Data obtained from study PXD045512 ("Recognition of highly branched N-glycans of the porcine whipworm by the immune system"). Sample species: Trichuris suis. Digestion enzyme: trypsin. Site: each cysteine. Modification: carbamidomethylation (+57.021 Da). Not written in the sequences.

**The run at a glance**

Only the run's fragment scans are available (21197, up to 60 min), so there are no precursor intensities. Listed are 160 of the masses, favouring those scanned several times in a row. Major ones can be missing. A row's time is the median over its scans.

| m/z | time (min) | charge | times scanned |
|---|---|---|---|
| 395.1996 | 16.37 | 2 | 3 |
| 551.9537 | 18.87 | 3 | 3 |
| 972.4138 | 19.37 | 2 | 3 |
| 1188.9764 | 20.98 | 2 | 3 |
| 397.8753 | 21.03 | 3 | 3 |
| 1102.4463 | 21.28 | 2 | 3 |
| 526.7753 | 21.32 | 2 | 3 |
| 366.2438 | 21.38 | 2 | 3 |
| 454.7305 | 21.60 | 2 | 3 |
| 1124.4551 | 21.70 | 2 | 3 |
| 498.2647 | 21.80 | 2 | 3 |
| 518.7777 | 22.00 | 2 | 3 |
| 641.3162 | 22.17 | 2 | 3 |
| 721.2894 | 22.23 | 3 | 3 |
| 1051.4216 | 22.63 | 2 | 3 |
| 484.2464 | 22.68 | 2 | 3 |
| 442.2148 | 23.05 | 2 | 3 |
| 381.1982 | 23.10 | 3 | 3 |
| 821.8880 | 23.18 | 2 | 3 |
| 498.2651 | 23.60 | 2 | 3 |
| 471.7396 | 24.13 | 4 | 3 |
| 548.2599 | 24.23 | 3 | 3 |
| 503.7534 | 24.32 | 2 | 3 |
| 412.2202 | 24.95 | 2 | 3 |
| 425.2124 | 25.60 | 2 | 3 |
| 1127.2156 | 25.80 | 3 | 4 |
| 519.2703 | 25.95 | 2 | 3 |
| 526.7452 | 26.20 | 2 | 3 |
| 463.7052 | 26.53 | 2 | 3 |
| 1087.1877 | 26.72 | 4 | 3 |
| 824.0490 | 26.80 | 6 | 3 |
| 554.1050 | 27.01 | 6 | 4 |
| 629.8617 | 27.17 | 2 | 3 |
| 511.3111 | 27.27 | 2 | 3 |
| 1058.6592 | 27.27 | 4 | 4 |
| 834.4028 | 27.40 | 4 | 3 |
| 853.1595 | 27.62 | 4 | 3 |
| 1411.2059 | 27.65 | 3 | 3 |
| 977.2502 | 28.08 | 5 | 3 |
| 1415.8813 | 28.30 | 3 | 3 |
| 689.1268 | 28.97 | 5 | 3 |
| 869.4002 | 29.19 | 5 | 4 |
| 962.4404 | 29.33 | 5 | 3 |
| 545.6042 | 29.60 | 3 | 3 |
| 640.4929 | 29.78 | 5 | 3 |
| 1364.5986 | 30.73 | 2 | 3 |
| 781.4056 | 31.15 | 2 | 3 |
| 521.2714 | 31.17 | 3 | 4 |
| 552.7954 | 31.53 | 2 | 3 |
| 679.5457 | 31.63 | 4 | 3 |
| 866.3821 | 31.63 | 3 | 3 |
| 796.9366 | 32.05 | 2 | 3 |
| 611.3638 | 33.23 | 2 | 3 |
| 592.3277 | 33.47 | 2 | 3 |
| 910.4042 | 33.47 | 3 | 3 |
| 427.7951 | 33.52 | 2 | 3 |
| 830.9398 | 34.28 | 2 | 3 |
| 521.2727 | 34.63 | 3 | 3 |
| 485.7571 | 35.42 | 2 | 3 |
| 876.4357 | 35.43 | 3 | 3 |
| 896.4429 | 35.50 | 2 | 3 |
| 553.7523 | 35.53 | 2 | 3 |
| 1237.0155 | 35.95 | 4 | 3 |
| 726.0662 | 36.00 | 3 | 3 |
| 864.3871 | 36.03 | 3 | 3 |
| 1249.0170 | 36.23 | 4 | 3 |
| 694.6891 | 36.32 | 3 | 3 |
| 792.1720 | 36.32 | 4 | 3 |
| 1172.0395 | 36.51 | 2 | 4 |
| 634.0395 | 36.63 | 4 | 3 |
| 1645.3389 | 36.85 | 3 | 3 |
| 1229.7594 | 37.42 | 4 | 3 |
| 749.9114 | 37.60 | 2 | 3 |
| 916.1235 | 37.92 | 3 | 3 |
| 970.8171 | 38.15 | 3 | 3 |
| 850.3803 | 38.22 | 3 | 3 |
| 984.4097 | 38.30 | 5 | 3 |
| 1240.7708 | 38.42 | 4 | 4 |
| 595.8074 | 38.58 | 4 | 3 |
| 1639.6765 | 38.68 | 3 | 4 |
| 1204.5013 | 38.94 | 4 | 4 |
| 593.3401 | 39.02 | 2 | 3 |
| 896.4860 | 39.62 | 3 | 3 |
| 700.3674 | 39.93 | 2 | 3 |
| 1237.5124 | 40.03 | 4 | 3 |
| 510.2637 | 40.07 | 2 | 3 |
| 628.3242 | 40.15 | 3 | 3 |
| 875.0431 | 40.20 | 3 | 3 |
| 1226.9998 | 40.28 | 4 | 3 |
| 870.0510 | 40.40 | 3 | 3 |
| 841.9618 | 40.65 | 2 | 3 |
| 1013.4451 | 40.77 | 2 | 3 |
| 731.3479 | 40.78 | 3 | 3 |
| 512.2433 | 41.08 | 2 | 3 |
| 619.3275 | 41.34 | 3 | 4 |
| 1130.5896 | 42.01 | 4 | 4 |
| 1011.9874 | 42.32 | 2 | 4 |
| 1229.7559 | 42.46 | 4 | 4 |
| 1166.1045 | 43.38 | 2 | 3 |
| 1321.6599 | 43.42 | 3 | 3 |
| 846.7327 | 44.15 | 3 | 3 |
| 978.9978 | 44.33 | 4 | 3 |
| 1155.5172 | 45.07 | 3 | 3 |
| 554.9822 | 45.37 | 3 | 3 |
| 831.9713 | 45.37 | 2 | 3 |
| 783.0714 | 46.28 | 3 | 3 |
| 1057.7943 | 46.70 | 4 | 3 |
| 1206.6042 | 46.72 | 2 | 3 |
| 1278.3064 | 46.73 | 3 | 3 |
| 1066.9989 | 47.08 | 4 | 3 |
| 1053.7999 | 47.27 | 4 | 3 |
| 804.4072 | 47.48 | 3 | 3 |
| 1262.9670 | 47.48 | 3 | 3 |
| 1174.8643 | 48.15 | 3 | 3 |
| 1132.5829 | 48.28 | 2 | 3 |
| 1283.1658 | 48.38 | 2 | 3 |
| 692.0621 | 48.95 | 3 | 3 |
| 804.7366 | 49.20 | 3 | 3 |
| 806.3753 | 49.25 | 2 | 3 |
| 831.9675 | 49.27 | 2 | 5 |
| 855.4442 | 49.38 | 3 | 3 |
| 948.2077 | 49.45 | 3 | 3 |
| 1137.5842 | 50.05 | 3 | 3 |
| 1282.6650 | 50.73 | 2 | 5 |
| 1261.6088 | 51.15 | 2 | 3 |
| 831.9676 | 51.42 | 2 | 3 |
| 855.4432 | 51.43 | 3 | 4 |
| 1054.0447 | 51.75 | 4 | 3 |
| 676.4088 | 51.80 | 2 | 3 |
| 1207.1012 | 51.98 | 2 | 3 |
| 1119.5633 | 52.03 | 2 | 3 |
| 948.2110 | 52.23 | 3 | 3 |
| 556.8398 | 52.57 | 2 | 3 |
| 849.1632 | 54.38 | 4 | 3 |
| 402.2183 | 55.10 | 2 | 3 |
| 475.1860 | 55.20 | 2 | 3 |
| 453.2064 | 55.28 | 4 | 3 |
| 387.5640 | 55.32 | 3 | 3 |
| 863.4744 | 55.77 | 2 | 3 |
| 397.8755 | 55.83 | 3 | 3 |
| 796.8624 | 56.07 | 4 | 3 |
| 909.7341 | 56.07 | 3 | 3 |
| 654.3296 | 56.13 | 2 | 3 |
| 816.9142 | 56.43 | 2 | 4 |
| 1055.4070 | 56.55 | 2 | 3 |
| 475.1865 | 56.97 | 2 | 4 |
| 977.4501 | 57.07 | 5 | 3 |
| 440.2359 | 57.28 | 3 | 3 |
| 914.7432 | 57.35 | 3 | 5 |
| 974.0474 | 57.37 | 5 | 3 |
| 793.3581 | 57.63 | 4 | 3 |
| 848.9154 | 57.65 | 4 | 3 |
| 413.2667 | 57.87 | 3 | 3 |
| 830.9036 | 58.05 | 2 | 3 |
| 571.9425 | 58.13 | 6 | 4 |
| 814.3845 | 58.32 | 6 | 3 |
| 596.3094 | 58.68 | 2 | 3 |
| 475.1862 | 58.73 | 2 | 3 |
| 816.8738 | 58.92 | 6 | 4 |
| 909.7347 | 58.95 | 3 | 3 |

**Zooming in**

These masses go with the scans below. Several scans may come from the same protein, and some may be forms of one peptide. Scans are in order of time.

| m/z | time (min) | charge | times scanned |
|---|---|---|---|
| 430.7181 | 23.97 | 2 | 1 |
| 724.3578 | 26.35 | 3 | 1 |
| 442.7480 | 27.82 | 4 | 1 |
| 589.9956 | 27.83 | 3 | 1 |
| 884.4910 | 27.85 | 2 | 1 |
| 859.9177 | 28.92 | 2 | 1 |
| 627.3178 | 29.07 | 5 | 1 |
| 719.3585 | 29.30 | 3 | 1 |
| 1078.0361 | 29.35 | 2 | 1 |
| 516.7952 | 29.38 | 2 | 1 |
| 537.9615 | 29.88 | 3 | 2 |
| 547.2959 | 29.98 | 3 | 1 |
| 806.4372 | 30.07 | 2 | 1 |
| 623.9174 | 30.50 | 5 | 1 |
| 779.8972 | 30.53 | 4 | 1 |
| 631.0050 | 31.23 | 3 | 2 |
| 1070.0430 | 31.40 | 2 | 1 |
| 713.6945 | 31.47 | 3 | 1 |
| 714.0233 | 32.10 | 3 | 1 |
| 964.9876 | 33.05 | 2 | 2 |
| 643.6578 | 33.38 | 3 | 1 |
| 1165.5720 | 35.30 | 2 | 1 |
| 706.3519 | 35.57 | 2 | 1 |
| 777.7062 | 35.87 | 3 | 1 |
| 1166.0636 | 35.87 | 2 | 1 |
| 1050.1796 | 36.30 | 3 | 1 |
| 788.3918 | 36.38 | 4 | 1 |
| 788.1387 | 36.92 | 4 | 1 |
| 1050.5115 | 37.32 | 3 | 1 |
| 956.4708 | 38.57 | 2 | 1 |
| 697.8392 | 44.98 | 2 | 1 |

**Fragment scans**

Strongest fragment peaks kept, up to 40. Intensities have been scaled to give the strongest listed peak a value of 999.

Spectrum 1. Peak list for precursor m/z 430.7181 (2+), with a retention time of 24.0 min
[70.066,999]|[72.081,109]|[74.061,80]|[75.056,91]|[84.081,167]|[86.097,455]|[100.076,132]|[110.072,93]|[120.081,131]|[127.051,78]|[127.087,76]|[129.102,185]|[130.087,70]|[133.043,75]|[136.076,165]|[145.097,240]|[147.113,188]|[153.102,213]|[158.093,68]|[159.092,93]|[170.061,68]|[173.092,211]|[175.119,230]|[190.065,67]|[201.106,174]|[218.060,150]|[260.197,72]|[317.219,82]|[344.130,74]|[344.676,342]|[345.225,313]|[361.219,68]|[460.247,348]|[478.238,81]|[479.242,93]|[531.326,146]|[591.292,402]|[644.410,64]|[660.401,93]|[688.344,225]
Labelled peaks: 70.07 (P immonium); 74.06 (T immonium); 86.10 (L/I immonium); 145.10 (a2); 158.09 (y1-NH3); 173.09 (b2); 175.12 (y1); 344.13 (int. PMD); 344.68 (y6++); 345.23 (y3); 460.25 (y4); 591.29 (y5); 688.34 (y6)
Ranking:
1. ATPMDIGR	99%
From: Fructose-bisphosphate aldolase (M513_00518, A0A085MNM9)

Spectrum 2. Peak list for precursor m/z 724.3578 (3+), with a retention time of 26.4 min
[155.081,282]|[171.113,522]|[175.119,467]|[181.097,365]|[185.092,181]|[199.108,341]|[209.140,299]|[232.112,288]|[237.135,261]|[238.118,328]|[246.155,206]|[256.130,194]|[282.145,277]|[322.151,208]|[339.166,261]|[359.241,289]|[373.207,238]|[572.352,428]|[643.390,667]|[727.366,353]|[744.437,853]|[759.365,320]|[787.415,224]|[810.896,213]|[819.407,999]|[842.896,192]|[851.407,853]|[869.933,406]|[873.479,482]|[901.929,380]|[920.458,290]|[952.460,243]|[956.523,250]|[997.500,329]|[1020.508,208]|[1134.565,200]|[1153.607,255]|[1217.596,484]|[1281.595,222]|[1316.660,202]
Labelled peaks: 155.08 (int. GP); 171.11 (b2); 175.12 (y1); 181.10 (int. PT-H2O); 185.09 (int. PS); 199.11 (int. PT); 209.14 (int. HV-CO); 237.14 (int. HV); 238.12 (int. GPT-H2O); 246.16 (y2); 256.13 (int. GPT); 322.15 (int. PSH); 359.24 (y3); 572.35 (y5); 643.39 (y6); 727.37 (y13-CH4SO++); 744.44 (y7); 759.37 (y13++); 819.41 (y15-CH4SO++); 842.90 (y15-NH3++); 851.41 (y15++); 869.93 (y16-CH4SO++); 873.48 (y8); 901.93 (y16++); 920.46 (y17-CH4SO++); 952.46 (y17++); 956.52 (y9-CH4SO); 1020.51 (y9); 1217.60 (y11-CH4SO); 1281.60 (y11); 1316.66 (y12-CH4SO)
Ranking:
1. IGPTTPSHVNM[Oxidation]M[Oxidation]ETANVLAR	99%
From: Fructose-bisphosphate aldolase (M513_00518, A0A085MNM9)

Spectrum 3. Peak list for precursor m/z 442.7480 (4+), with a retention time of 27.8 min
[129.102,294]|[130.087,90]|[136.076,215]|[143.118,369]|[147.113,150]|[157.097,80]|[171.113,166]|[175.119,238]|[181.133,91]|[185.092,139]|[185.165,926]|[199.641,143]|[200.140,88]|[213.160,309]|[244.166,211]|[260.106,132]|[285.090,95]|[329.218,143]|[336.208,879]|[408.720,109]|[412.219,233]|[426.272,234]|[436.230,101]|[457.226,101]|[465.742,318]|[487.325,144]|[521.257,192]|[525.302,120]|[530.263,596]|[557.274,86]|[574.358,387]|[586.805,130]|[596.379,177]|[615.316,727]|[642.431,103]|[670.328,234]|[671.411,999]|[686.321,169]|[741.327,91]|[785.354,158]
Labelled peaks: 175.12 (y1); 329.22 (b3); 408.72 (y6++); 426.27 (b4); 457.23 (y7-NH3++); 465.74 (y7++); 521.26 (y8-H2O++); 530.26 (y8++); 557.27 (y4-NH3); 586.81 (y9++); 596.38 (b6); 615.32 (y10++); 686.32 (y5-NH3)
Ranking:
1. KLSPLGLENIEENRR	99%
From: Fructose-bisphosphate aldolase (M513_00518, A0A085MNM9)

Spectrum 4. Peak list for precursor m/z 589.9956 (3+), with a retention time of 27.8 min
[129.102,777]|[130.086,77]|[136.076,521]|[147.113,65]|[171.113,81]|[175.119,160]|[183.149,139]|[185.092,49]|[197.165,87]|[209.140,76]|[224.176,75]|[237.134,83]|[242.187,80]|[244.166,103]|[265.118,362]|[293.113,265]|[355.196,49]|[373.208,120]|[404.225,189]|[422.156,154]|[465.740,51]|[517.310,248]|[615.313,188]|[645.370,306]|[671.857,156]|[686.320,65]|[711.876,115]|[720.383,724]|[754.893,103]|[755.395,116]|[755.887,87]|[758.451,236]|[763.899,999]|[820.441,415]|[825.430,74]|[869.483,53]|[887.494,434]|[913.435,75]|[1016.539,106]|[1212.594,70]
Same neutral mass as scan 3, at another charge and at about the same time. The peaks in common include that scan's y1, y7++ and y10++.
Labelled peaks: 171.11 (int. LG); 175.12 (y1); 185.09 (int. SP); 224.18 (b2-H2O); 242.19 (b2); 355.20 (int. SPLG); 465.74 (y7++); 615.31 (y10++); 671.86 (y11++); 686.32 (y5-NH3); 711.88 (y12-NH3++); 720.38 (y12++); 754.89 (y13-H2O++); 755.40 (y13-H2O++ 13C); 763.90 (y13++); 820.44 (y14++); 1212.59 (y10-NH3)
Ranking:
1. KLSPLGLENIEENRR	99%
From: Fructose-bisphosphate aldolase (M513_00518, A0A085MNM9)

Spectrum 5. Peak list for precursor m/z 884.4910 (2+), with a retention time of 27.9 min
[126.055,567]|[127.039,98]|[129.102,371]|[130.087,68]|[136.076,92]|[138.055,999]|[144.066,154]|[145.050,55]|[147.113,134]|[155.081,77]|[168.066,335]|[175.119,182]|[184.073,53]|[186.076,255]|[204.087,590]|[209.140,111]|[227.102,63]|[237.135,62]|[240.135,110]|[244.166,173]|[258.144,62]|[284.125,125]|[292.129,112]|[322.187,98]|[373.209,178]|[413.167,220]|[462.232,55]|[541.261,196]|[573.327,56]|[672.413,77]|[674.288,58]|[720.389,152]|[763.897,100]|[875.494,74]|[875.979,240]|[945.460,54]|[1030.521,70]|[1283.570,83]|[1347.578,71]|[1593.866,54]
The same neutral mass as scan 4, in a different charge state and at about the same time. The peaks in common include scan 4's y1, y12++ and y13++.
Labelled peaks: 175.12 (y1); 720.39 (y12++); 763.90 (y13++); 875.49 (p-H2O++); 875.98 (p-NH3++); 1593.87 (b14)
Ranking:
1. KLSPLGLENIEENRR	60%
From: Fructose-bisphosphate aldolase (M513_00518, A0A085MNM9), if the peptide is right

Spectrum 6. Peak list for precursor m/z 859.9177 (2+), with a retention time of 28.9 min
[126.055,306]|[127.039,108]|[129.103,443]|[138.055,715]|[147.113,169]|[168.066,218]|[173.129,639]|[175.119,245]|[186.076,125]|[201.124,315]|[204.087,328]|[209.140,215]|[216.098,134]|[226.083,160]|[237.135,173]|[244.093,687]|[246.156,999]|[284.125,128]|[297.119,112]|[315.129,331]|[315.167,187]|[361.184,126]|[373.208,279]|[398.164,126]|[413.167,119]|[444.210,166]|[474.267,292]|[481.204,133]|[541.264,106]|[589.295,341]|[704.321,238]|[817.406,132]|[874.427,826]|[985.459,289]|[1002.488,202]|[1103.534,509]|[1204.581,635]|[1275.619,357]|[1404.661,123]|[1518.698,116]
Labelled peaks: 173.13 (a2); 175.12 (y1); 201.12 (b2); 216.10 (int. NE-CO); 226.08 (int. NE-H2O); 244.09 (int. NE); 246.16 (y2); 297.12 (int. NEA-H2O); 315.13 (int. NEA); 315.17 (b3); 361.18 (y3); 444.21 (b4); 474.27 (y4); 589.30 (y5); 704.32 (y6); 817.41 (y7); 874.43 (y8); 985.46 (y9-NH3); 1002.49 (y9); 1103.53 (y10); 1204.58 (y11); 1275.62 (y12); 1404.66 (y13); 1518.70 (y14)
Ranking:
1. TVNEATTQGLDDLDAR	99%
From: Fructose-bisphosphate aldolase (M513_00518, A0A085MNM9)

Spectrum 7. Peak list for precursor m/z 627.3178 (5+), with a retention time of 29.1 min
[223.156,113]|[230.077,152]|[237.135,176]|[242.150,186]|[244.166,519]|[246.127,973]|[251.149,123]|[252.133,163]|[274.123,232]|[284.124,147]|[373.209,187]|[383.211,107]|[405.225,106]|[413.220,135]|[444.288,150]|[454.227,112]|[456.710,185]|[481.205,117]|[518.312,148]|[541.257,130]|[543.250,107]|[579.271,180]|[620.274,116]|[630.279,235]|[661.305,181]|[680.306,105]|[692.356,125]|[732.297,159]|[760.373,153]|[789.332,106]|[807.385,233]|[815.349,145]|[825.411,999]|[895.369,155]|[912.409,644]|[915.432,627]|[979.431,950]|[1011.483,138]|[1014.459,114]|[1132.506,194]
Labelled peaks: 244.17 (a3); 383.21 (y3); 454.23 (b8++); 456.71 (y8++); 543.25 (y4); 630.28 (y5); 661.31 (b6); 760.37 (b7); 815.35 (y7); 895.37 (y8-NH3); 912.41 (y8)
Ranking:
1. ALSDHHVFLEGTLLKPNM[Oxidation]VTPGQSCAHR with an M+1 precursor	85%
From: Fructose-bisphosphate aldolase (M513_00518, A0A085MNM9)

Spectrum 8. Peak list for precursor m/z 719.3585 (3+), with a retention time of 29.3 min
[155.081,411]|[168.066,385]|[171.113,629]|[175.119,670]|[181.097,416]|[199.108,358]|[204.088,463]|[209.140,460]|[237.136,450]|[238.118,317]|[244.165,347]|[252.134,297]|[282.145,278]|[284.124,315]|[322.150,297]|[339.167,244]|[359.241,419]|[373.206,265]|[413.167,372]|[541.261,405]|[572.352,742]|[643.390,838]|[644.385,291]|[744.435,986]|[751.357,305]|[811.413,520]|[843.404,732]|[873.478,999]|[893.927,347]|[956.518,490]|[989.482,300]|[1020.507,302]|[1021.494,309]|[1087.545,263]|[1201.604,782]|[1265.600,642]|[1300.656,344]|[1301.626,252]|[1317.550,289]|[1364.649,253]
Labelled peaks: 155.08 (int. GP); 171.11 (b2); 175.12 (y1); 181.10 (int. PT-H2O); 199.11 (int. PT); 209.14 (int. HV-CO); 237.14 (int. HV); 322.15 (int. PSH); 359.24 (y3); 572.35 (y5); 643.39 (y6); 744.44 (y7); 751.36 (y13++); 811.41 (y15-CH4SO++); 843.40 (y15++); 873.48 (y8); 893.93 (y16++); 956.52 (y9-CH4SO); 1020.51 (y9); 1021.49 (y19++); 1201.60 (y11-CH4SO); 1265.60 (y11); 1364.65 (y12)
Ranking:
1. IGPTTPSHVNMM[Oxidation]ETANVLAR with an M+1 precursor	95%
From: Fructose-bisphosphate aldolase (M513_00518, A0A085MNM9)

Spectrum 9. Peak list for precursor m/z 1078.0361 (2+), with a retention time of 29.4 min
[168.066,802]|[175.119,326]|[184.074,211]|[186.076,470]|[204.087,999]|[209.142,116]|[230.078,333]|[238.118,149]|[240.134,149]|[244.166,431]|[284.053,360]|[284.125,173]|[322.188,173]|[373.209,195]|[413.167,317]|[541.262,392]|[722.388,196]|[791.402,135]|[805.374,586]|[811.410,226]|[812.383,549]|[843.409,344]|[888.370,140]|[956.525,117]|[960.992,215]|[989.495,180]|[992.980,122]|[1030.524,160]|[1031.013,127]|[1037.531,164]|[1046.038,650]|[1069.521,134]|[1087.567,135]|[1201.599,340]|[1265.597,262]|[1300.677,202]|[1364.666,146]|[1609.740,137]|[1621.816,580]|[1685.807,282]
Labelled peaks: 175.12 (y1); 791.40 (b8); 811.41 (y15-CH4SO++); 843.41 (y15++); 992.98 (y18++); 1046.04 (p-CH4SO++); 1069.52 (p-NH3++); 1201.60 (y11-CH4SO); 1265.60 (y11); 1364.67 (y12); 1621.82 (y15-CH4SO); 1685.81 (y15)
Ranking:
1. IGPTTPSHVNMM[Oxidation]ETANVLAR	45%
2. IGPTTPSHVNM[Oxidation]METANVLAR	45%
From: Fructose-bisphosphate aldolase (M513_00518, A0A085MNM9)

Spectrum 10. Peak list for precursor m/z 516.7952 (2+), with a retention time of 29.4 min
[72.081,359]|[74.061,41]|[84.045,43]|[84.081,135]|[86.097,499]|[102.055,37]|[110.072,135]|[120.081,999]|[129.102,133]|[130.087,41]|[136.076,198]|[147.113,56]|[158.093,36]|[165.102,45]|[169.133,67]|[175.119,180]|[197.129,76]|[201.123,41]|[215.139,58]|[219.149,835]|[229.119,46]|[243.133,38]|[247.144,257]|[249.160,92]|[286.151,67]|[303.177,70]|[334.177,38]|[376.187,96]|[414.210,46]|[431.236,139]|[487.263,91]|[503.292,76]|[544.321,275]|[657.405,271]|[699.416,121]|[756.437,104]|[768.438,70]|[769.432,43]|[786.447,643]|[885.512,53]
Labelled peaks: 72.08 (V immonium); 84.05 (E-H2O immonium); 86.10 (L/I immonium); 102.06 (E immonium); 120.08 (F immonium); 158.09 (y1-NH3); 175.12 (y1); 201.12 (int. VE-CO); 215.14 (int. EI-CO); 219.15 (a2); 229.12 (int. VE); 243.13 (int. EI); 247.14 (b2); 286.15 (y2-NH3); 303.18 (y2); 376.19 (b3); 414.21 (y3-NH3); 431.24 (y3); 544.32 (y4); 657.41 (y5); 768.44 (y6-H2O); 786.45 (y6); 885.51 (y7)
Ranking:
1. FVEILQQR	98%
From: Fructose-bisphosphate aldolase (M513_00518, A0A085MNM9)

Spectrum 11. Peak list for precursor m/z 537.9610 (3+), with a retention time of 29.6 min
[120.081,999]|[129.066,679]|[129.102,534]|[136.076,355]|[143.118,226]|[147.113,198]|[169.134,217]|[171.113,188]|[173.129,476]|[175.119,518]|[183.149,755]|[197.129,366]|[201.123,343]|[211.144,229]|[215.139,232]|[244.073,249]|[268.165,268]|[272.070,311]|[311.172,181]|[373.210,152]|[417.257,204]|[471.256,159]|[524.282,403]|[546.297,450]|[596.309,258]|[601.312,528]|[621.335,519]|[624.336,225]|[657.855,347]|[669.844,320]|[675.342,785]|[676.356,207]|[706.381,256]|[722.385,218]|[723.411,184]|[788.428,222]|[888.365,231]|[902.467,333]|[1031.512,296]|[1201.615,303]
Labelled peaks: -
Ranking: no confident match

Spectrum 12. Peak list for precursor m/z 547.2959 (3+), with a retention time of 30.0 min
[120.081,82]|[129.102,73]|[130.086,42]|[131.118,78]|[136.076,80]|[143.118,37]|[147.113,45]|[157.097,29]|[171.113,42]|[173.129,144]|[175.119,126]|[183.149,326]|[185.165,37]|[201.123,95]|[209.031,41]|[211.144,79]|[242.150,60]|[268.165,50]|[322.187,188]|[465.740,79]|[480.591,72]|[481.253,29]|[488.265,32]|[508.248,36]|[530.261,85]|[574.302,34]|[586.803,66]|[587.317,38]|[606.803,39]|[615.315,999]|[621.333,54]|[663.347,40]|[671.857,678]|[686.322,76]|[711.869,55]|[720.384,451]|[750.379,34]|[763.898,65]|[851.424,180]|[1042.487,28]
Compared with scan 3, the neutral mass is about 128.10 Da lighter. The peaks in common include scan 3's y1, y7++, y8++, y9++ and y10++. Moved by the same mass: that scan's b3 to 201.12 (b2 here).
Labelled peaks: 143.12 (int. LG-CO); 171.11 (int. LG); 173.13 (a2); 175.12 (y1); 183.15 (int. PL-CO); 201.12 (b2); 211.14 (int. PL); 268.17 (int. PLG); 465.74 (y7++); 480.59 (y12+++); 530.26 (y8++); 574.30 (y4); 586.80 (y9++); 606.80 (y10-NH3++); 615.32 (y10++); 663.35 (y11-NH3++); 671.86 (y11++); 686.32 (y5-NH3); 711.87 (y12-NH3++); 720.38 (y12++); 763.90 (y13++); 1042.49 (y8-NH3)
Ranking:
1. LSPLGLENIEENRR	99%
From: Fructose-bisphosphate aldolase (M513_00518, A0A085MNM9)

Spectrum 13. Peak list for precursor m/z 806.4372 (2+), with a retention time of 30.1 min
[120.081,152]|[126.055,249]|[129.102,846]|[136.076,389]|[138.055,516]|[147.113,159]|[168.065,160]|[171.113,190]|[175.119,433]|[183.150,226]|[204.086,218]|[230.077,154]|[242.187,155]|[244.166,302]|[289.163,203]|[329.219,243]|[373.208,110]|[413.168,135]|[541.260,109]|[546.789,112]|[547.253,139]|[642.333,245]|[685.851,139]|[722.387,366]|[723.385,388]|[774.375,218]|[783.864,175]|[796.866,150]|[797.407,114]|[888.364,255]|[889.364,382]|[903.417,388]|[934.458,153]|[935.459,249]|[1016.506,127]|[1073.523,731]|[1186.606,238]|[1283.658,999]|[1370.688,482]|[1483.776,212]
Against scan 4, this peptide measures about 156.11 Da lighter. The peaks in common include scan 4's b2 and y1. Shifted by that mass, divided by the ion's charge: scan 4's y12++ to 642.33 (y11++ here), y13++ to 685.85 (y12++ here).
Labelled peaks: 171.11 (int. LG); 175.12 (y1); 242.19 (b2); 289.16 (y2); 329.22 (b3); 547.25 (y4); 642.33 (y11++); 685.85 (y12++); 774.38 (y6); 903.42 (y7); 1016.51 (y8); 1073.52 (y9); 1186.61 (y10); 1283.66 (y11); 1370.69 (y12); 1483.78 (y13)
Ranking:
1. KLSPLGLENIEENR	99%
From: Fructose-bisphosphate aldolase (M513_00518, A0A085MNM9)

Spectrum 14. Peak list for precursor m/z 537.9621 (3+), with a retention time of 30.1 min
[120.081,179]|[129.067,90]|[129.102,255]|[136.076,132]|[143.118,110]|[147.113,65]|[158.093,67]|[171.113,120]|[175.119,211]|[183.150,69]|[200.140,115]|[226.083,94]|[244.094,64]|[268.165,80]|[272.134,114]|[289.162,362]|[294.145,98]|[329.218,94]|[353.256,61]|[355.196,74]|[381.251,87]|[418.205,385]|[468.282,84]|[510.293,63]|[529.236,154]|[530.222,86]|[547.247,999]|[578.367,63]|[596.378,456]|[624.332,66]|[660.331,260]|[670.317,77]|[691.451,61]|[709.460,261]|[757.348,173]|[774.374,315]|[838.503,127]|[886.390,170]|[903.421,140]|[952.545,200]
Same neutral mass as scan 13, at another charge and at about the same time. Recurring here: scan 13's b3, y1, y2, y4, y6 and y7.
Labelled peaks: 143.12 (int. LG-CO); 158.09 (y1-NH3); 171.11 (int. LG); 175.12 (y1); 226.08 (int. EN-H2O); 244.09 (int. EN); 268.17 (int. PLG); 272.13 (y2-NH3); 289.16 (y2); 329.22 (b3); 355.20 (int. SPLG); 381.25 (int. PLGL); 418.21 (y3); 510.29 (int. PLGLE); 529.24 (y4-H2O); 530.22 (y4-NH3); 547.25 (y4); 578.37 (b6-H2O); 596.38 (b6); 624.33 (int. PLGLEN); 660.33 (y5); 691.45 (b7-H2O); 709.46 (b7); 757.35 (y6-NH3); 774.37 (y6); 838.50 (b8); 886.39 (y7-NH3); 903.42 (y7); 952.55 (b9)
Ranking:
1. KLSPLGLENIEENR	99%
From: Fructose-bisphosphate aldolase (M513_00518, A0A085MNM9)

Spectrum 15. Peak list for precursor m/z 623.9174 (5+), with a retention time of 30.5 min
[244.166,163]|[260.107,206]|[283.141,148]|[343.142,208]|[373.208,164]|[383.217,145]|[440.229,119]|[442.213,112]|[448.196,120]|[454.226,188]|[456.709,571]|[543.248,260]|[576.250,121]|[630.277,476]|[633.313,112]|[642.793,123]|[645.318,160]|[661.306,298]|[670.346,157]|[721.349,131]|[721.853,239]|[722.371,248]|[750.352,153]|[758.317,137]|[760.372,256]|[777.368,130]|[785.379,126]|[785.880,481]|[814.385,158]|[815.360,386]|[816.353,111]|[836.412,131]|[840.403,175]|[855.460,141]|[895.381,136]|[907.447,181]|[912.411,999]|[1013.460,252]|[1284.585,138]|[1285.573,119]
Labelled peaks: 244.17 (a3); 283.14 (int. PGQ); 343.14 (int. PNM); 383.22 (y3); 442.21 (int. PNMV); 448.20 (y8-NH3++); 454.23 (b8++); 456.71 (y8++); 543.25 (y4); 630.28 (y5); 633.31 (a6); 645.32 (b12-H2O++); 661.31 (b6); 760.37 (b7); 815.36 (y7); 895.38 (y8-NH3); 907.45 (b8); 912.41 (y8); 1013.46 (y9)
Ranking:
1. ALSDHHVFLEGTLLKPNMVTPGQSCAHR	90%
From: Fructose-bisphosphate aldolase (M513_00518, A0A085MNM9)

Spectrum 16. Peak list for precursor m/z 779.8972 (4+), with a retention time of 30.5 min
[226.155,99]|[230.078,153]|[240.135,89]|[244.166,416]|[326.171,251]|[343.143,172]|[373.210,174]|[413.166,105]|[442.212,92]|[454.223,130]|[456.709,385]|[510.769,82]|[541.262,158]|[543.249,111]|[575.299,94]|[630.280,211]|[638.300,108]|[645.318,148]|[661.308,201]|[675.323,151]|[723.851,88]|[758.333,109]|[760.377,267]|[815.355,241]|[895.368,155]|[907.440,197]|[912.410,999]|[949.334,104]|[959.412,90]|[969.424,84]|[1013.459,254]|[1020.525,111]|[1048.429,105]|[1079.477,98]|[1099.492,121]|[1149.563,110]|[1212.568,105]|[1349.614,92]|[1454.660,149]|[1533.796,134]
Labelled peaks: 226.16 (int. KP); 244.17 (a3); 343.14 (int. PNM); 442.21 (int. PNMV); 454.22 (b8++); 456.71 (y8++); 510.77 (b9++); 543.25 (y4); 575.30 (b10++); 630.28 (y5); 645.32 (b12-H2O++); 661.31 (b6); 758.33 (y6); 760.38 (b7); 815.36 (y7); 895.37 (y8-NH3); 907.44 (b8); 912.41 (y8); 1013.46 (y9); 1020.53 (b9); 1149.56 (b10); 1454.66 (y13); 1533.80 (b14)
Ranking:
1. ALSDHHVFLEGTLLKPNMVTPGQSCAHR with an M+1 precursor	90%
From: Fructose-bisphosphate aldolase (M513_00518, A0A085MNM9)

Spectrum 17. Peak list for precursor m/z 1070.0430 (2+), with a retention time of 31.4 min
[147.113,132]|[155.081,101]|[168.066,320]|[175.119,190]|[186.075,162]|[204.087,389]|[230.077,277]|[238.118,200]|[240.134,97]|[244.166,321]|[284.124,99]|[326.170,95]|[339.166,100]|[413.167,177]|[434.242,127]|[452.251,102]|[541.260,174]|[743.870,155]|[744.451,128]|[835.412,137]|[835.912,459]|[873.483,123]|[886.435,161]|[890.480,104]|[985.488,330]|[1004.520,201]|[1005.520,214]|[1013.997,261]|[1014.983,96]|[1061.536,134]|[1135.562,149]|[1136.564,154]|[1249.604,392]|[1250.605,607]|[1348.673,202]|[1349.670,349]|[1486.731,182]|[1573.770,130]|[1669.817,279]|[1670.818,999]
Relative to scan 2, this peptide measures about 31.98 Da lighter. Shared peaks include scan 2's y1 and y8. Moved by the same mass, divided by the ion's charge: scan 2's y11 to 1249.60, y15++ to 835.41.
Labelled peaks: 175.12 (y1); 452.25 (b5-H2O); 835.41 (y15++); 873.48 (y8); 890.48 (b9); 1004.52 (b10); 1005.52 (b10 13C); 1061.54 (p-NH3++); 1135.56 (b11); 1136.56 (b11 13C); 1249.60 (y11); 1348.67 (y12); 1669.82 (y15)
Ranking:
1. IGPTTPSHVNMMETANVLAR	90%
From: Fructose-bisphosphate aldolase (M513_00518, A0A085MNM9)

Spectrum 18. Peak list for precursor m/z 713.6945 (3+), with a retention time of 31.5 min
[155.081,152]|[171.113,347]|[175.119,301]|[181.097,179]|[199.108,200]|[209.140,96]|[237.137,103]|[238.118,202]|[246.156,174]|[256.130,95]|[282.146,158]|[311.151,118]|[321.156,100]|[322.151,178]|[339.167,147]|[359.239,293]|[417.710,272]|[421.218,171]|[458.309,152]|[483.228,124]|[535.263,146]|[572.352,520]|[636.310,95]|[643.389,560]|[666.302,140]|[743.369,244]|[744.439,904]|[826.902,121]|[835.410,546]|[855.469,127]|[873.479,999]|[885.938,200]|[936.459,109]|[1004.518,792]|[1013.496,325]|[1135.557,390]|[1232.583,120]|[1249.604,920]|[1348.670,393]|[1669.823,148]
Same neutral mass as scan 17, at another charge and at about the same time. Shared peaks include scan 17's b10, b11, y1, y8, y11, y12, y15 and y15++.
Labelled peaks: 155.08 (int. GP); 171.11 (b2); 175.12 (y1); 181.10 (int. PT-H2O); 199.11 (int. PT); 209.14 (int. HV-CO); 237.14 (int. HV); 238.12 (int. GPT-H2O); 246.16 (y2); 256.13 (int. GPT); 322.15 (int. PSH); 359.24 (y3); 421.22 (int. PSHV); 458.31 (y4); 535.26 (int. PSHVN); 572.35 (y5); 643.39 (y6); 666.30 (int. PSHVNM); 743.37 (y13++); 744.44 (y7); 826.90 (y15-NH3++); 835.41 (y15++); 855.47 (y8-H2O); 873.48 (y8); 885.94 (y16++); 936.46 (y17++); 1004.52 (b10); 1013.50 (y19++); 1135.56 (b11); 1232.58 (y11-NH3); 1249.60 (y11); 1348.67 (y12); 1669.82 (y15)
Ranking:
1. IGPTTPSHVNMMETANVLAR	99%
From: Fructose-bisphosphate aldolase (M513_00518, A0A085MNM9)

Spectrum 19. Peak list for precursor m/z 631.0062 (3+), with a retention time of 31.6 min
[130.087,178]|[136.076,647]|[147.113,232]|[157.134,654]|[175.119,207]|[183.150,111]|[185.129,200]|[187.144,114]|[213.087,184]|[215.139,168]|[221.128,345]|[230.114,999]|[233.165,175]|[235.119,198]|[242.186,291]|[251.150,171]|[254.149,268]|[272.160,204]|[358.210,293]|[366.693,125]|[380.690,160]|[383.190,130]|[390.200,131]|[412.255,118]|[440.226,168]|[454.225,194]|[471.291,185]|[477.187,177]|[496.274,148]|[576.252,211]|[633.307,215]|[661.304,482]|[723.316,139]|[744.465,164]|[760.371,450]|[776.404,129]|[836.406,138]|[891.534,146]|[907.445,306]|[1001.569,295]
Compared with scan 15, the neutral mass is about 1224.55 Da lighter. The peaks in common include that scan's b6, b7, b8 and b8++.
Labelled peaks: 157.13 (a2); 185.13 (b2); 187.14 (int. TL-CO); 213.09 (y2-NH3); 215.14 (int. TL); 230.11 (y2); 242.19 (int. LK); 254.15 (b3-H2O); 272.16 (b3); 358.21 (y3); 380.69 (b7++); 390.20 (int. FLE); 454.23 (b8++); 471.29 (y4); 477.19 (int. SDHH); 633.31 (a6); 661.30 (b6); 760.37 (b7); 907.45 (b8)
Ranking:
1. ALSDHHVFLEGTLLKPN	99%
From: Fructose-bisphosphate aldolase (M513_00518, A0A085MNM9)

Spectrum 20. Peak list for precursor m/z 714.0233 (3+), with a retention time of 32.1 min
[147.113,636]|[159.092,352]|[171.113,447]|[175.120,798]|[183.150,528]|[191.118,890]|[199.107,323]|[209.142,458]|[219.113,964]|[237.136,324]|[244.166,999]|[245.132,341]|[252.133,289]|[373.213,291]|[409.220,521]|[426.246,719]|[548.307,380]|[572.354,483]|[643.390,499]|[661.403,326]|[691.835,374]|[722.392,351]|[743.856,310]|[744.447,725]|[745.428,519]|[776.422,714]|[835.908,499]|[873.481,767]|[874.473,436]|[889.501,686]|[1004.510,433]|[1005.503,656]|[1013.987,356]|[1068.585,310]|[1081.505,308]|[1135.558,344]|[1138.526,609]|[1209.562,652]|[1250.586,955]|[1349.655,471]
Relative to scan 17, this peptide measures about 0.98 Da heavier. The peaks in common include scan 17's y1 and y8. Shifted by that mass, divided by the ion's charge: scan 17's b10 to 1005.50, y11 to 1250.59, y12 to 1349.66, y15++ to 835.91.
Labelled peaks: 171.11 (b2); 175.12 (y1); 572.35 (y5); 643.39 (y6); 743.86 (y13++); 744.45 (y7); 835.91 (y15++); 873.48 (y8); 1004.51 (y9); 1005.50 (b10); 1013.99 (y19++); 1135.56 (y10); 1250.59 (y11); 1349.66 (y12)
Ranking:
1. IGPTTPSHVN[Deamidated]MMETANVLAR	95%
From: Fructose-bisphosphate aldolase (M513_00518, A0A085MNM9)

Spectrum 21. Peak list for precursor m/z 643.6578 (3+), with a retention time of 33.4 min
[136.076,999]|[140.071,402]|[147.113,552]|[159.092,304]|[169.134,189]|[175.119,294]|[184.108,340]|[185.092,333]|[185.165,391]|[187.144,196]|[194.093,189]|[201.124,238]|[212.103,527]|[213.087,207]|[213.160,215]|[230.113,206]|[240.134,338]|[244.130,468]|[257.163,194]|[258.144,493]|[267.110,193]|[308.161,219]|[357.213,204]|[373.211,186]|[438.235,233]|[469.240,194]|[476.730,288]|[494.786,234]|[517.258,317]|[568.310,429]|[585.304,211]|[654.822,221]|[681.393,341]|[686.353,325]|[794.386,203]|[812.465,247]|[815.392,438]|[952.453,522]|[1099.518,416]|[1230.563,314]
Labelled peaks: 136.08 (Y immonium); 147.11 (y1); 185.17 (int. VI-CO); 201.12 (int. IS); 212.10 (b2-H2O); 213.09 (b2-NH3); 213.16 (int. VI); 230.11 (b2); 244.13 (int. SGV); 257.16 (y2-H2O); 258.14 (y2-NH3); 267.11 (int. HE); 357.21 (int. ISGV); 438.24 (y3); 469.24 (b5-H2O); 476.73 (y7++); 568.31 (b6-H2O); 585.30 (y4); 681.39 (b7-H2O); 686.35 (y5); 815.39 (y6); 952.45 (y7); 1099.52 (y8); 1230.56 (y9)
Ranking:
1. QTISGVIMFHETFYQK	99%
From: Fructose-bisphosphate aldolase (M513_00518, A0A085MNM9)

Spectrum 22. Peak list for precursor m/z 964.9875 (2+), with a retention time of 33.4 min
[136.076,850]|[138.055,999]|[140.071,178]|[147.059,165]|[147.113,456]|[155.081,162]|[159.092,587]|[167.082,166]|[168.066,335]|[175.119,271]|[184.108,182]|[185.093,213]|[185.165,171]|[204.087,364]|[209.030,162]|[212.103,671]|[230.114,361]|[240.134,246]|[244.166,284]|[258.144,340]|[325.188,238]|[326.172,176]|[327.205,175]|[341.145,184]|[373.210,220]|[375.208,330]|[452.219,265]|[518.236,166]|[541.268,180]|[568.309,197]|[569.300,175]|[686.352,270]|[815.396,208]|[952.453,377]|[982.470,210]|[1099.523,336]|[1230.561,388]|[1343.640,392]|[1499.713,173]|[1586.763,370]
Same neutral mass as scan 21, in a different charge state and at about the same time. The peaks in common include scan 21's b2, y1, y5, y6, y7, y8 and y9.
Labelled peaks: 136.08 (Y immonium); 147.11 (y1); 212.10 (b2-H2O); 230.11 (b2); 258.14 (y2-NH3); 325.19 (b3-H2O); 326.17 (b3-NH3); 568.31 (b6-H2O); 686.35 (y5); 815.40 (y6); 952.45 (y7); 1099.52 (y8); 1230.56 (y9); 1343.64 (y10); 1586.76 (y13)
Ranking:
1. QTISGVIMFHETFYQK	99%
From: Fructose-bisphosphate aldolase (M513_00518, A0A085MNM9)

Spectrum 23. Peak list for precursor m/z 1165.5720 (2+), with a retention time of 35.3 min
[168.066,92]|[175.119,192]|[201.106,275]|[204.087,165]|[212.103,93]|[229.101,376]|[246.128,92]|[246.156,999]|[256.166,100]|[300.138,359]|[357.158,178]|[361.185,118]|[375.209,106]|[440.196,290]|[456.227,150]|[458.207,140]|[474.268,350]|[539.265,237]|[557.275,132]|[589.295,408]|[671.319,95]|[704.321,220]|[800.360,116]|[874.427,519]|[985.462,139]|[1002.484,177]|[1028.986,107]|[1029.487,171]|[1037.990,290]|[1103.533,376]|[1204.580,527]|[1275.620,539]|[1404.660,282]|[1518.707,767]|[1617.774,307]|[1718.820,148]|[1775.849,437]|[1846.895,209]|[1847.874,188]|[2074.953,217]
Compared with scan 6, the neutral mass is about 611.31 Da heavier. Recurring here: scan 6's y6, y8, y9, y10, y11, y12, y13 and y14.
Labelled peaks: 175.12 (y1); 201.11 (int. PM-CO); 229.10 (int. PM); 246.16 (y2); 256.17 (b3); 300.14 (int. PMA); 357.16 (int. PMAG); 361.19 (y3); 458.21 (int. PMAGT); 474.27 (y4); 557.28 (int. PMAGTV); 589.30 (y5); 704.32 (y6); 874.43 (y8); 985.46 (y9-NH3); 1002.48 (y9); 1028.99 (y20-H2O++); 1029.49 (y20-H2O++ 13C); 1037.99 (y20++); 1103.53 (y10); 1204.58 (y11); 1275.62 (y12); 1404.66 (y13); 1518.71 (y14); 1617.77 (y15); 1718.82 (y16); 1775.85 (y17); 1846.90 (y18)
Ranking:
1. GVVPMAGTVNEATTQGLDDLDAR	99%
From: Fructose-bisphosphate aldolase (M513_00518, A0A085MNM9)

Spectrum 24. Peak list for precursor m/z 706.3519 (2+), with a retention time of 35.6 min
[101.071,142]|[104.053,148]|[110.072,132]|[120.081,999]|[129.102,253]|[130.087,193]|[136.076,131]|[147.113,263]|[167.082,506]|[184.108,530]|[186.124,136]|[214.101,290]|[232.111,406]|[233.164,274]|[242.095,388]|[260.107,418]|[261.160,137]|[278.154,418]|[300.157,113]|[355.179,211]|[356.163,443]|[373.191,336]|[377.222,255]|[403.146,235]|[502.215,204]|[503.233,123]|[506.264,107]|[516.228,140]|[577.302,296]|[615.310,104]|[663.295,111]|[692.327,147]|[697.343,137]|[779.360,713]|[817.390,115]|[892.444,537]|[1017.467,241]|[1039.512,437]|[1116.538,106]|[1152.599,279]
Labelled peaks: 101.07 (a1); 104.05 (M immonium); 120.08 (F immonium); 129.10 (y1-H2O); 130.09 (y1-NH3); 147.11 (y1); 232.11 (a2); 233.16 (int. LF-CO); 242.10 (b2-H2O); 260.11 (b2); 261.16 (int. LF); 278.15 (y2); 300.16 (int. AEV); 355.18 (b3-H2O); 356.16 (b3-NH3); 373.19 (b3); 377.22 (y3); 403.15 (int. SDAE); 503.23 (b4-NH3); 506.26 (y4); 577.30 (y5); 692.33 (y6); 697.34 (p-H2O++); 779.36 (y7); 817.39 (b7-H2O); 892.44 (y8); 1017.47 (b9-H2O); 1039.51 (y9); 1116.54 (b10-H2O); 1152.60 (y10)
Ranking:
1. QMLFLSDAEVMK	99%
From: Fructose-bisphosphate aldolase (M513_00518, A0A085MNM9)

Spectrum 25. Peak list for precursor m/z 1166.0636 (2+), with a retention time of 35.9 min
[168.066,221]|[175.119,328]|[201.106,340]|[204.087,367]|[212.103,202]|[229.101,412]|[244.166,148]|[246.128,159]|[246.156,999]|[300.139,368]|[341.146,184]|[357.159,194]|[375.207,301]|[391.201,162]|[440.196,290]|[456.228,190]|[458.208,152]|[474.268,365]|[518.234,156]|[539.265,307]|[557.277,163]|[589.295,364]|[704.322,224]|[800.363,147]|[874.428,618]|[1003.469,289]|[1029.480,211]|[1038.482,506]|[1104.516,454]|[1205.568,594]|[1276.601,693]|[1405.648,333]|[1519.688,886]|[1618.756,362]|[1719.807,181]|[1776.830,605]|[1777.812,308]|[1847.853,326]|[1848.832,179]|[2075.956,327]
Compared with scan 23, this peptide measures about 0.98 Da heavier. Shared peaks include that scan's y1, y2, y4, y5, y6 and y8. Shifted by that mass: scan 23's y9 to 1003.47, y10 to 1104.52, y11 to 1205.57, y12 to 1276.60, y13 to 1405.65.
Labelled peaks: 175.12 (y1); 201.11 (int. PM-CO); 229.10 (int. PM); 246.16 (y2); 300.14 (int. PMA); 357.16 (int. PMAG); 458.21 (int. PMAGT); 474.27 (y4); 557.28 (int. PMAGTV); 589.30 (y5); 704.32 (y6); 874.43 (y8); 1003.47 (y9); 1029.48 (y20-H2O++); 1038.48 (y20++); 1104.52 (y10); 1205.57 (y11); 1276.60 (y12); 1405.65 (y13); 1519.69 (y14); 1618.76 (y15); 1719.81 (y16); 1776.83 (y17); 1847.85 (y18); 2075.96 (y20)
Ranking:
1. GVVPMAGTVNEATTQ[Deamidated]GLDDLDAR	99%
From: Fructose-bisphosphate aldolase (M513_00518, A0A085MNM9)

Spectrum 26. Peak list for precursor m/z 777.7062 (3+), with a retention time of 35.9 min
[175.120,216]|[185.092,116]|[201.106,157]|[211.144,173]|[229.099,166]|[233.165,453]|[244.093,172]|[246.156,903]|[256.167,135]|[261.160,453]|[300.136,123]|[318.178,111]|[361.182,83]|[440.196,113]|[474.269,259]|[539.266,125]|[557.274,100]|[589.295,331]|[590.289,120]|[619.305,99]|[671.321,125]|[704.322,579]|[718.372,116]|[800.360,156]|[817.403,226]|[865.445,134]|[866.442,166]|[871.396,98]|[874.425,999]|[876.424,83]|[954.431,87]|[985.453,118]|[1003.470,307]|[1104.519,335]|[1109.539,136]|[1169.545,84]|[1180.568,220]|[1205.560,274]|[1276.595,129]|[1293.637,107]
The same neutral mass as scan 25, at another charge and at about the same time. Shared peaks include scan 25's y4, y5, y6, y8, y9, y10, y11 and y12.
Labelled peaks: 175.12 (y1); 201.11 (int. PM-CO); 229.10 (int. PM); 244.09 (int. NE); 246.16 (y2); 256.17 (b3); 300.14 (int. PMA); 361.18 (y3); 474.27 (y4); 557.27 (int. PMAGTV); 589.30 (y5); 704.32 (y6); 817.40 (y7); 874.43 (y8); 985.45 (y9-H2O); 1003.47 (y9); 1104.52 (y10); 1109.54 (b12-NH3); 1205.56 (y11); 1276.60 (y12)
Ranking:
1. GVVPMAGTVNEATTQ[Deamidated]GLDDLDAR	99%
From: Fructose-bisphosphate aldolase (M513_00518, A0A085MNM9)

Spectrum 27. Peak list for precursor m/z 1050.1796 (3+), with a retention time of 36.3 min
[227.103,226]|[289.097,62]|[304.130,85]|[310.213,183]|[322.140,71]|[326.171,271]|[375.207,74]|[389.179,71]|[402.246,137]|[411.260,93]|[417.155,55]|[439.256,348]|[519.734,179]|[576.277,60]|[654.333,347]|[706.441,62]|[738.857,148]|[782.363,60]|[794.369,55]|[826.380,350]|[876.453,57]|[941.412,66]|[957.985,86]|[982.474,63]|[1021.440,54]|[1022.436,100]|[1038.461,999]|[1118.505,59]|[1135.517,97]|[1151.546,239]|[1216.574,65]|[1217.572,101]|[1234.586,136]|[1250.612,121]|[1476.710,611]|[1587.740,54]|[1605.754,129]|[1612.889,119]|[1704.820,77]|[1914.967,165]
Labelled peaks: 227.10 (int. EP); 289.10 (int. CQ); 304.13 (b3-H2O); 310.21 (int. LVP); 322.14 (b3); 326.17 (int. VEP); 402.25 (y3); 417.16 (int. CQQ); 439.26 (int. PIVE); 519.73 (y9++); 576.28 (y10++); 654.33 (y5); 738.86 (y13++); 794.37 (y14-H2O++); 826.38 (y7); 941.41 (y8); 957.99 (y17++); 1021.44 (y9-NH3); 1022.44 (b9); 1038.46 (y9); 1135.52 (b10); 1151.55 (y10); 1216.57 (b11-H2O); 1217.57 (b11-NH3); 1234.59 (b11); 1250.61 (y11); 1476.71 (y13); 1587.74 (y14-H2O); 1605.75 (y14); 1704.82 (y15); 1914.97 (y17)
Ranking:
1. YASICQQNGLVPIVEPEVLPDGDHDLNR	99%
From: Fructose-bisphosphate aldolase (M513_00518, A0A085MNM9)

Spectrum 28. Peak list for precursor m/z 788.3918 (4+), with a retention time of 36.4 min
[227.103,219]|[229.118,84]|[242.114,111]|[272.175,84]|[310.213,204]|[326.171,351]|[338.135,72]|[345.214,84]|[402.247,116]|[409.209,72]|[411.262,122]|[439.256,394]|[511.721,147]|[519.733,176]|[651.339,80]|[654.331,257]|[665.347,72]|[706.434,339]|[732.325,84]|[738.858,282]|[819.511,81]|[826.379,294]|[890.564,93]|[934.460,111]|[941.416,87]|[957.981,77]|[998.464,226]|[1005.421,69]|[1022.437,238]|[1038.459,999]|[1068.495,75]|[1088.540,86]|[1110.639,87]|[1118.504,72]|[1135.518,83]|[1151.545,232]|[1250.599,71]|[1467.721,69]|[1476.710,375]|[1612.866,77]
Labelled peaks: 227.10 (int. EP); 229.12 (int. VE); 310.21 (int. LVP); 326.17 (int. VEP); 402.25 (y3); 439.26 (int. PIVE); 519.73 (y9++); 651.34 (int. PEVLPD); 654.33 (y5); 665.35 (int. PIVEPE); 738.86 (y13++); 826.38 (y7); 941.42 (y8); 957.98 (y17++); 1022.44 (b9); 1038.46 (y9); 1118.50 (b10-NH3); 1135.52 (b10); 1151.55 (y10); 1476.71 (y13)
Ranking:
1. YASICQQNGLVPIVEPEVLPDGDHDLNR with an M+2 precursor	90%
From: Fructose-bisphosphate aldolase (M513_00518, A0A085MNM9)

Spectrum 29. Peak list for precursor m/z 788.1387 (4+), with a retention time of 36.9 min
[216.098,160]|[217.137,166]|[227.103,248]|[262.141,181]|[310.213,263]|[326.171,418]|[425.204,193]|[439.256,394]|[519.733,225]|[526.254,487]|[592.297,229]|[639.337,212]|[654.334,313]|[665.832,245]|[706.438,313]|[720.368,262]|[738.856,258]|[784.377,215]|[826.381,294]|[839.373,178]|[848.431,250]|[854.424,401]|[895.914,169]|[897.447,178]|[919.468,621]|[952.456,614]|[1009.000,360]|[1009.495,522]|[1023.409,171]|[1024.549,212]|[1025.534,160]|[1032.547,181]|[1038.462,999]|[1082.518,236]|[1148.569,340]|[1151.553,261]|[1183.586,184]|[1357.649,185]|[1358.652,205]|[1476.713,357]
Labelled peaks: 310.21 (int. LVP); 326.17 (int. VEP); 439.26 (int. PIVE); 519.73 (y9++); 654.33 (y5); 738.86 (y13++); 826.38 (y7); 1023.41 (b9); 1038.46 (y9); 1151.55 (y10); 1476.71 (y13)
Ranking:
1. YASICQQN[Deamidated]GLVPIVEPEVLPDGDHDLNR	40%
2. YASICQQNGLVPIVEPEVLPDGDHDLNR with an M+1 precursor	15%
From: Fructose-bisphosphate aldolase (M513_00518, A0A085MNM9), if the peptide is right

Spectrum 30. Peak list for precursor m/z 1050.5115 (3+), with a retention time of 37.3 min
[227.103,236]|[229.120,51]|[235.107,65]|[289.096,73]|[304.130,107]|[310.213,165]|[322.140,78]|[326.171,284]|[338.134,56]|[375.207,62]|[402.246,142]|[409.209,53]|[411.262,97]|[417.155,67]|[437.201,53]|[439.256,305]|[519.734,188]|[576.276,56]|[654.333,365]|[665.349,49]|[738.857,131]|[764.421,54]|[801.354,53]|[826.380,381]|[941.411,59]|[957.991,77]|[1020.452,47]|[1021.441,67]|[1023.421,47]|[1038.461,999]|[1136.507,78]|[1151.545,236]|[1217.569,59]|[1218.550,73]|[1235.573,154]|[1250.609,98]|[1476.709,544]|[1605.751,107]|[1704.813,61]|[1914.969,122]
Relative to scan 27, the neutral mass is about 1.00 Da heavier. The peaks in common include scan 27's y10++, y11, y13, y13++, y14, y15, y17 and y17++. Moved by the same mass: that scan's b9 to 1023.42, b10 to 1136.51, b11 to 1235.57.
Labelled peaks: 227.10 (int. EP); 229.12 (int. VE); 235.11 (b2); 289.10 (int. CQ); 304.13 (b3-H2O); 310.21 (int. LVP); 322.14 (b3); 326.17 (int. VEP); 402.25 (y3); 417.16 (int. CQQ); 439.26 (int. PIVE); 519.73 (y9++); 576.28 (y10++); 654.33 (y5); 665.35 (int. PIVEPE); 738.86 (y13++); 826.38 (y7); 941.41 (y8); 957.99 (y17++); 1020.45 (y9-H2O); 1021.44 (y9-NH3); 1023.42 (b9); 1038.46 (y9); 1136.51 (b10); 1151.55 (y10); 1217.57 (b11-H2O); 1218.55 (b11-NH3); 1235.57 (b11); 1250.61 (y11); 1476.71 (y13); 1605.75 (y14); 1704.81 (y15); 1914.97 (y17)
Ranking:
1. YASICQQN[Deamidated]GLVPIVEPEVLPDGDHDLNR	80%
2. YASICQ[Deamidated]QNGLVPIVEPEVLPDGDHDLNR	5%
3. YASICQQ[Deamidated]NGLVPIVEPEVLPDGDHDLNR	5%
From: Fructose-bisphosphate aldolase (M513_00518, A0A085MNM9)

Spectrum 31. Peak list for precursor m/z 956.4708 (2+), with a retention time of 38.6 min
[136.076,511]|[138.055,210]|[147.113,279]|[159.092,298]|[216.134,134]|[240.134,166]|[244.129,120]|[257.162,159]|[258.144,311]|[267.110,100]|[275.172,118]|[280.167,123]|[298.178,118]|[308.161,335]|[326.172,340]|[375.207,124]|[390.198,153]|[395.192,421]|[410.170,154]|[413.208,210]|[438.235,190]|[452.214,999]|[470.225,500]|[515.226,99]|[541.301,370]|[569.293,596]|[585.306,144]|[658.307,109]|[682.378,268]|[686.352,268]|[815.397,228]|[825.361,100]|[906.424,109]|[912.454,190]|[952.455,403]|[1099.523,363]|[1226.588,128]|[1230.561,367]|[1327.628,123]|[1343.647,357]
Relative to scan 21, the neutral mass is about 17.02 Da lighter. Shared peaks include that scan's y1, y3, y4, y5, y6, y7, y8 and y9.
Labelled peaks: 136.08 (Y immonium); 147.11 (y1); 244.13 (int. SGV); 257.16 (y2-H2O); 258.14 (y2-NH3); 267.11 (int. HE); 275.17 (y2); 298.18 (a3); 308.16 (b3-H2O); 326.17 (b3); 395.19 (b4-H2O); 413.21 (b4); 438.24 (y3); 452.21 (b5-H2O); 470.23 (b5); 515.23 (int. FHET); 541.30 (a6); 569.29 (b6); 585.31 (y4); 682.38 (b7); 686.35 (y5); 815.40 (y6); 952.46 (y7); 1099.52 (y8); 1226.59 (b11); 1230.56 (y9); 1327.63 (b12); 1343.65 (y10)
Ranking:
1. [Gln->pyro-Glu]-QTISGVIMFHETFYQK	99%
From: Fructose-bisphosphate aldolase (M513_00518, A0A085MNM9)

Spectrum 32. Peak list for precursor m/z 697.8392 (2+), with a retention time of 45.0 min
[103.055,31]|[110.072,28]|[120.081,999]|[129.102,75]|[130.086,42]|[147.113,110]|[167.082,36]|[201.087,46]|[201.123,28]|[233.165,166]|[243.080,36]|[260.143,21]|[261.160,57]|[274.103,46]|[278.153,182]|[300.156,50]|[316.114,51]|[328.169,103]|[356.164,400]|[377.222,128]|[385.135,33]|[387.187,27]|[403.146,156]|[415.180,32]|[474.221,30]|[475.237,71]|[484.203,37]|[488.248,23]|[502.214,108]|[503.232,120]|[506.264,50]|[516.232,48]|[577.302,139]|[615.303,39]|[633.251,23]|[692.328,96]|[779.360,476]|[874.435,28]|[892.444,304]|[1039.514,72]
Against scan 24, the neutral mass is about 17.03 Da lighter. The peaks in common include that scan's y2, y3, y4, y5, y6, y7, y8 and y9. Shifted by that mass: that scan's b2 to 243.08, b3 to 356.16.
Labelled peaks: 120.08 (F immonium); 129.10 (y1-H2O); 130.09 (y1-NH3); 147.11 (y1); 201.09 (int. AE); 201.12 (int. LS); 233.17 (int. LF-CO); 243.08 (b2); 260.14 (y2-H2O); 261.16 (int. LF); 274.10 (int. SDA); 278.15 (y2); 300.16 (int. AEV); 316.11 (int. DAE); 328.17 (a3); 356.16 (b3); 377.22 (y3); 387.19 (int. LSDA); 403.15 (int. SDAE); 415.18 (int. DAEV); 475.24 (a4); 503.23 (b4); 506.26 (y4); 577.30 (y5); 692.33 (y6); 779.36 (y7); 874.44 (y8-H2O); 892.44 (y8); 1039.51 (y9)
Ranking:
1. [Gln->pyro-Glu]-QMLFLSDAEVMK	99%
From: Fructose-bisphosphate aldolase (M513_00518, A0A085MNM9)

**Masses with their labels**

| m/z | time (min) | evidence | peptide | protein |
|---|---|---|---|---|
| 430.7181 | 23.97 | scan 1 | ATPMDIGR | Fructose-bisphosphate aldolase (A0A085MNM9) |
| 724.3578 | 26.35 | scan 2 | IGPTTPSHVNM[Oxidation]M[Oxidation]ETANVLAR | Fructose-bisphosphate aldolase (A0A085MNM9) |
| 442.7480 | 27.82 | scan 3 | KLSPLGLENIEENRR | Fructose-bisphosphate aldolase (A0A085MNM9) |
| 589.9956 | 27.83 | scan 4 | KLSPLGLENIEENRR | Fructose-bisphosphate aldolase (A0A085MNM9) |
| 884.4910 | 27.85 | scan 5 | KLSPLGLENIEENRR (uncertain) | Fructose-bisphosphate aldolase (A0A085MNM9), if the peptide is right |
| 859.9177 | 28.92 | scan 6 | TVNEATTQGLDDLDAR | Fructose-bisphosphate aldolase (A0A085MNM9) |
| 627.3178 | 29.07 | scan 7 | ALSDHHVFLEGTLLKPNM[Oxidation]VTPGQSCAHR with an M+1 precursor | Fructose-bisphosphate aldolase (A0A085MNM9) |
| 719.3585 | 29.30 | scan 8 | IGPTTPSHVNMM[Oxidation]ETANVLAR with an M+1 precursor | Fructose-bisphosphate aldolase (A0A085MNM9) |
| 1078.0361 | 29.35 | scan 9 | IGPTTPSHVNMM[Oxidation]ETANVLAR (site uncertain) | Fructose-bisphosphate aldolase (A0A085MNM9) |
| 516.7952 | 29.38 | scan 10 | FVEILQQR | Fructose-bisphosphate aldolase (A0A085MNM9) |
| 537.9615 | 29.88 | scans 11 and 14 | KLSPLGLENIEENR | Fructose-bisphosphate aldolase (A0A085MNM9) |
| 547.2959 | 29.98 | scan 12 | LSPLGLENIEENRR | Fructose-bisphosphate aldolase (A0A085MNM9) |
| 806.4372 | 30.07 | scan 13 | KLSPLGLENIEENR | Fructose-bisphosphate aldolase (A0A085MNM9) |
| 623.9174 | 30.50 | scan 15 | ALSDHHVFLEGTLLKPNMVTPGQSCAHR | Fructose-bisphosphate aldolase (A0A085MNM9) |
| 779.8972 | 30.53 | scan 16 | ALSDHHVFLEGTLLKPNMVTPGQSCAHR with an M+1 precursor | Fructose-bisphosphate aldolase (A0A085MNM9) |
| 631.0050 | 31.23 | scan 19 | ALSDHHVFLEGTLLKPN | Fructose-bisphosphate aldolase (A0A085MNM9) |
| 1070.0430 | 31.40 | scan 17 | IGPTTPSHVNMMETANVLAR | Fructose-bisphosphate aldolase (A0A085MNM9) |
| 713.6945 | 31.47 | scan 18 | IGPTTPSHVNMMETANVLAR | Fructose-bisphosphate aldolase (A0A085MNM9) |
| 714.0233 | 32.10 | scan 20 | IGPTTPSHVN[Deamidated]MMETANVLAR | Fructose-bisphosphate aldolase (A0A085MNM9) |
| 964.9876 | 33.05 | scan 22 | QTISGVIMFHETFYQK | Fructose-bisphosphate aldolase (A0A085MNM9) |
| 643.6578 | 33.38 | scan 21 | QTISGVIMFHETFYQK | Fructose-bisphosphate aldolase (A0A085MNM9) |
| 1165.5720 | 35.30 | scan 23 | GVVPMAGTVNEATTQGLDDLDAR | Fructose-bisphosphate aldolase (A0A085MNM9) |
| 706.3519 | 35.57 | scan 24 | QMLFLSDAEVMK | Fructose-bisphosphate aldolase (A0A085MNM9) |
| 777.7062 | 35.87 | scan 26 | GVVPMAGTVNEATTQ[Deamidated]GLDDLDAR | Fructose-bisphosphate aldolase (A0A085MNM9) |
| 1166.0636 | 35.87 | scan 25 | GVVPMAGTVNEATTQ[Deamidated]GLDDLDAR | Fructose-bisphosphate aldolase (A0A085MNM9) |
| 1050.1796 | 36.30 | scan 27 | YASICQQNGLVPIVEPEVLPDGDHDLNR | Fructose-bisphosphate aldolase (A0A085MNM9) |
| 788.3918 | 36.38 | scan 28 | YASICQQNGLVPIVEPEVLPDGDHDLNR with an M+2 precursor | Fructose-bisphosphate aldolase (A0A085MNM9) |
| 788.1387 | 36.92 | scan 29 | YASICQQN[Deamidated]GLVPIVEPEVLPDGDHDLNR (only a guess) | Fructose-bisphosphate aldolase (A0A085MNM9), if the peptide is right |
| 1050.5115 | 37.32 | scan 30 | YASICQQN[Deamidated]GLVPIVEPEVLPDGDHDLNR (uncertain) | Fructose-bisphosphate aldolase (A0A085MNM9) |
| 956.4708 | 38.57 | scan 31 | [Gln->pyro-Glu]-QTISGVIMFHETFYQK | Fructose-bisphosphate aldolase (A0A085MNM9) |
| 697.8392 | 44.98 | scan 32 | [Gln->pyro-Glu]-QMLFLSDAEVMK | Fructose-bisphosphate aldolase (A0A085MNM9) |

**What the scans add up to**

- Scans 1, 2, 3, 4, 6, 7, 8, 9, 10, 12, 13, 14, 15, 16, 17, 18, 19, 20, 21, 22, 23, 24, 25, 26, 27, 28, 30, 31 and 32: 13 peptides of Fructose-bisphosphate aldolase (M513_00518, A0A085MNM9). These scans cover residues 73-87, 91-118, 125-132, 143-165, 185-232 and 247-282 of its 413 residues. Scans 5 and 29 may belong here too.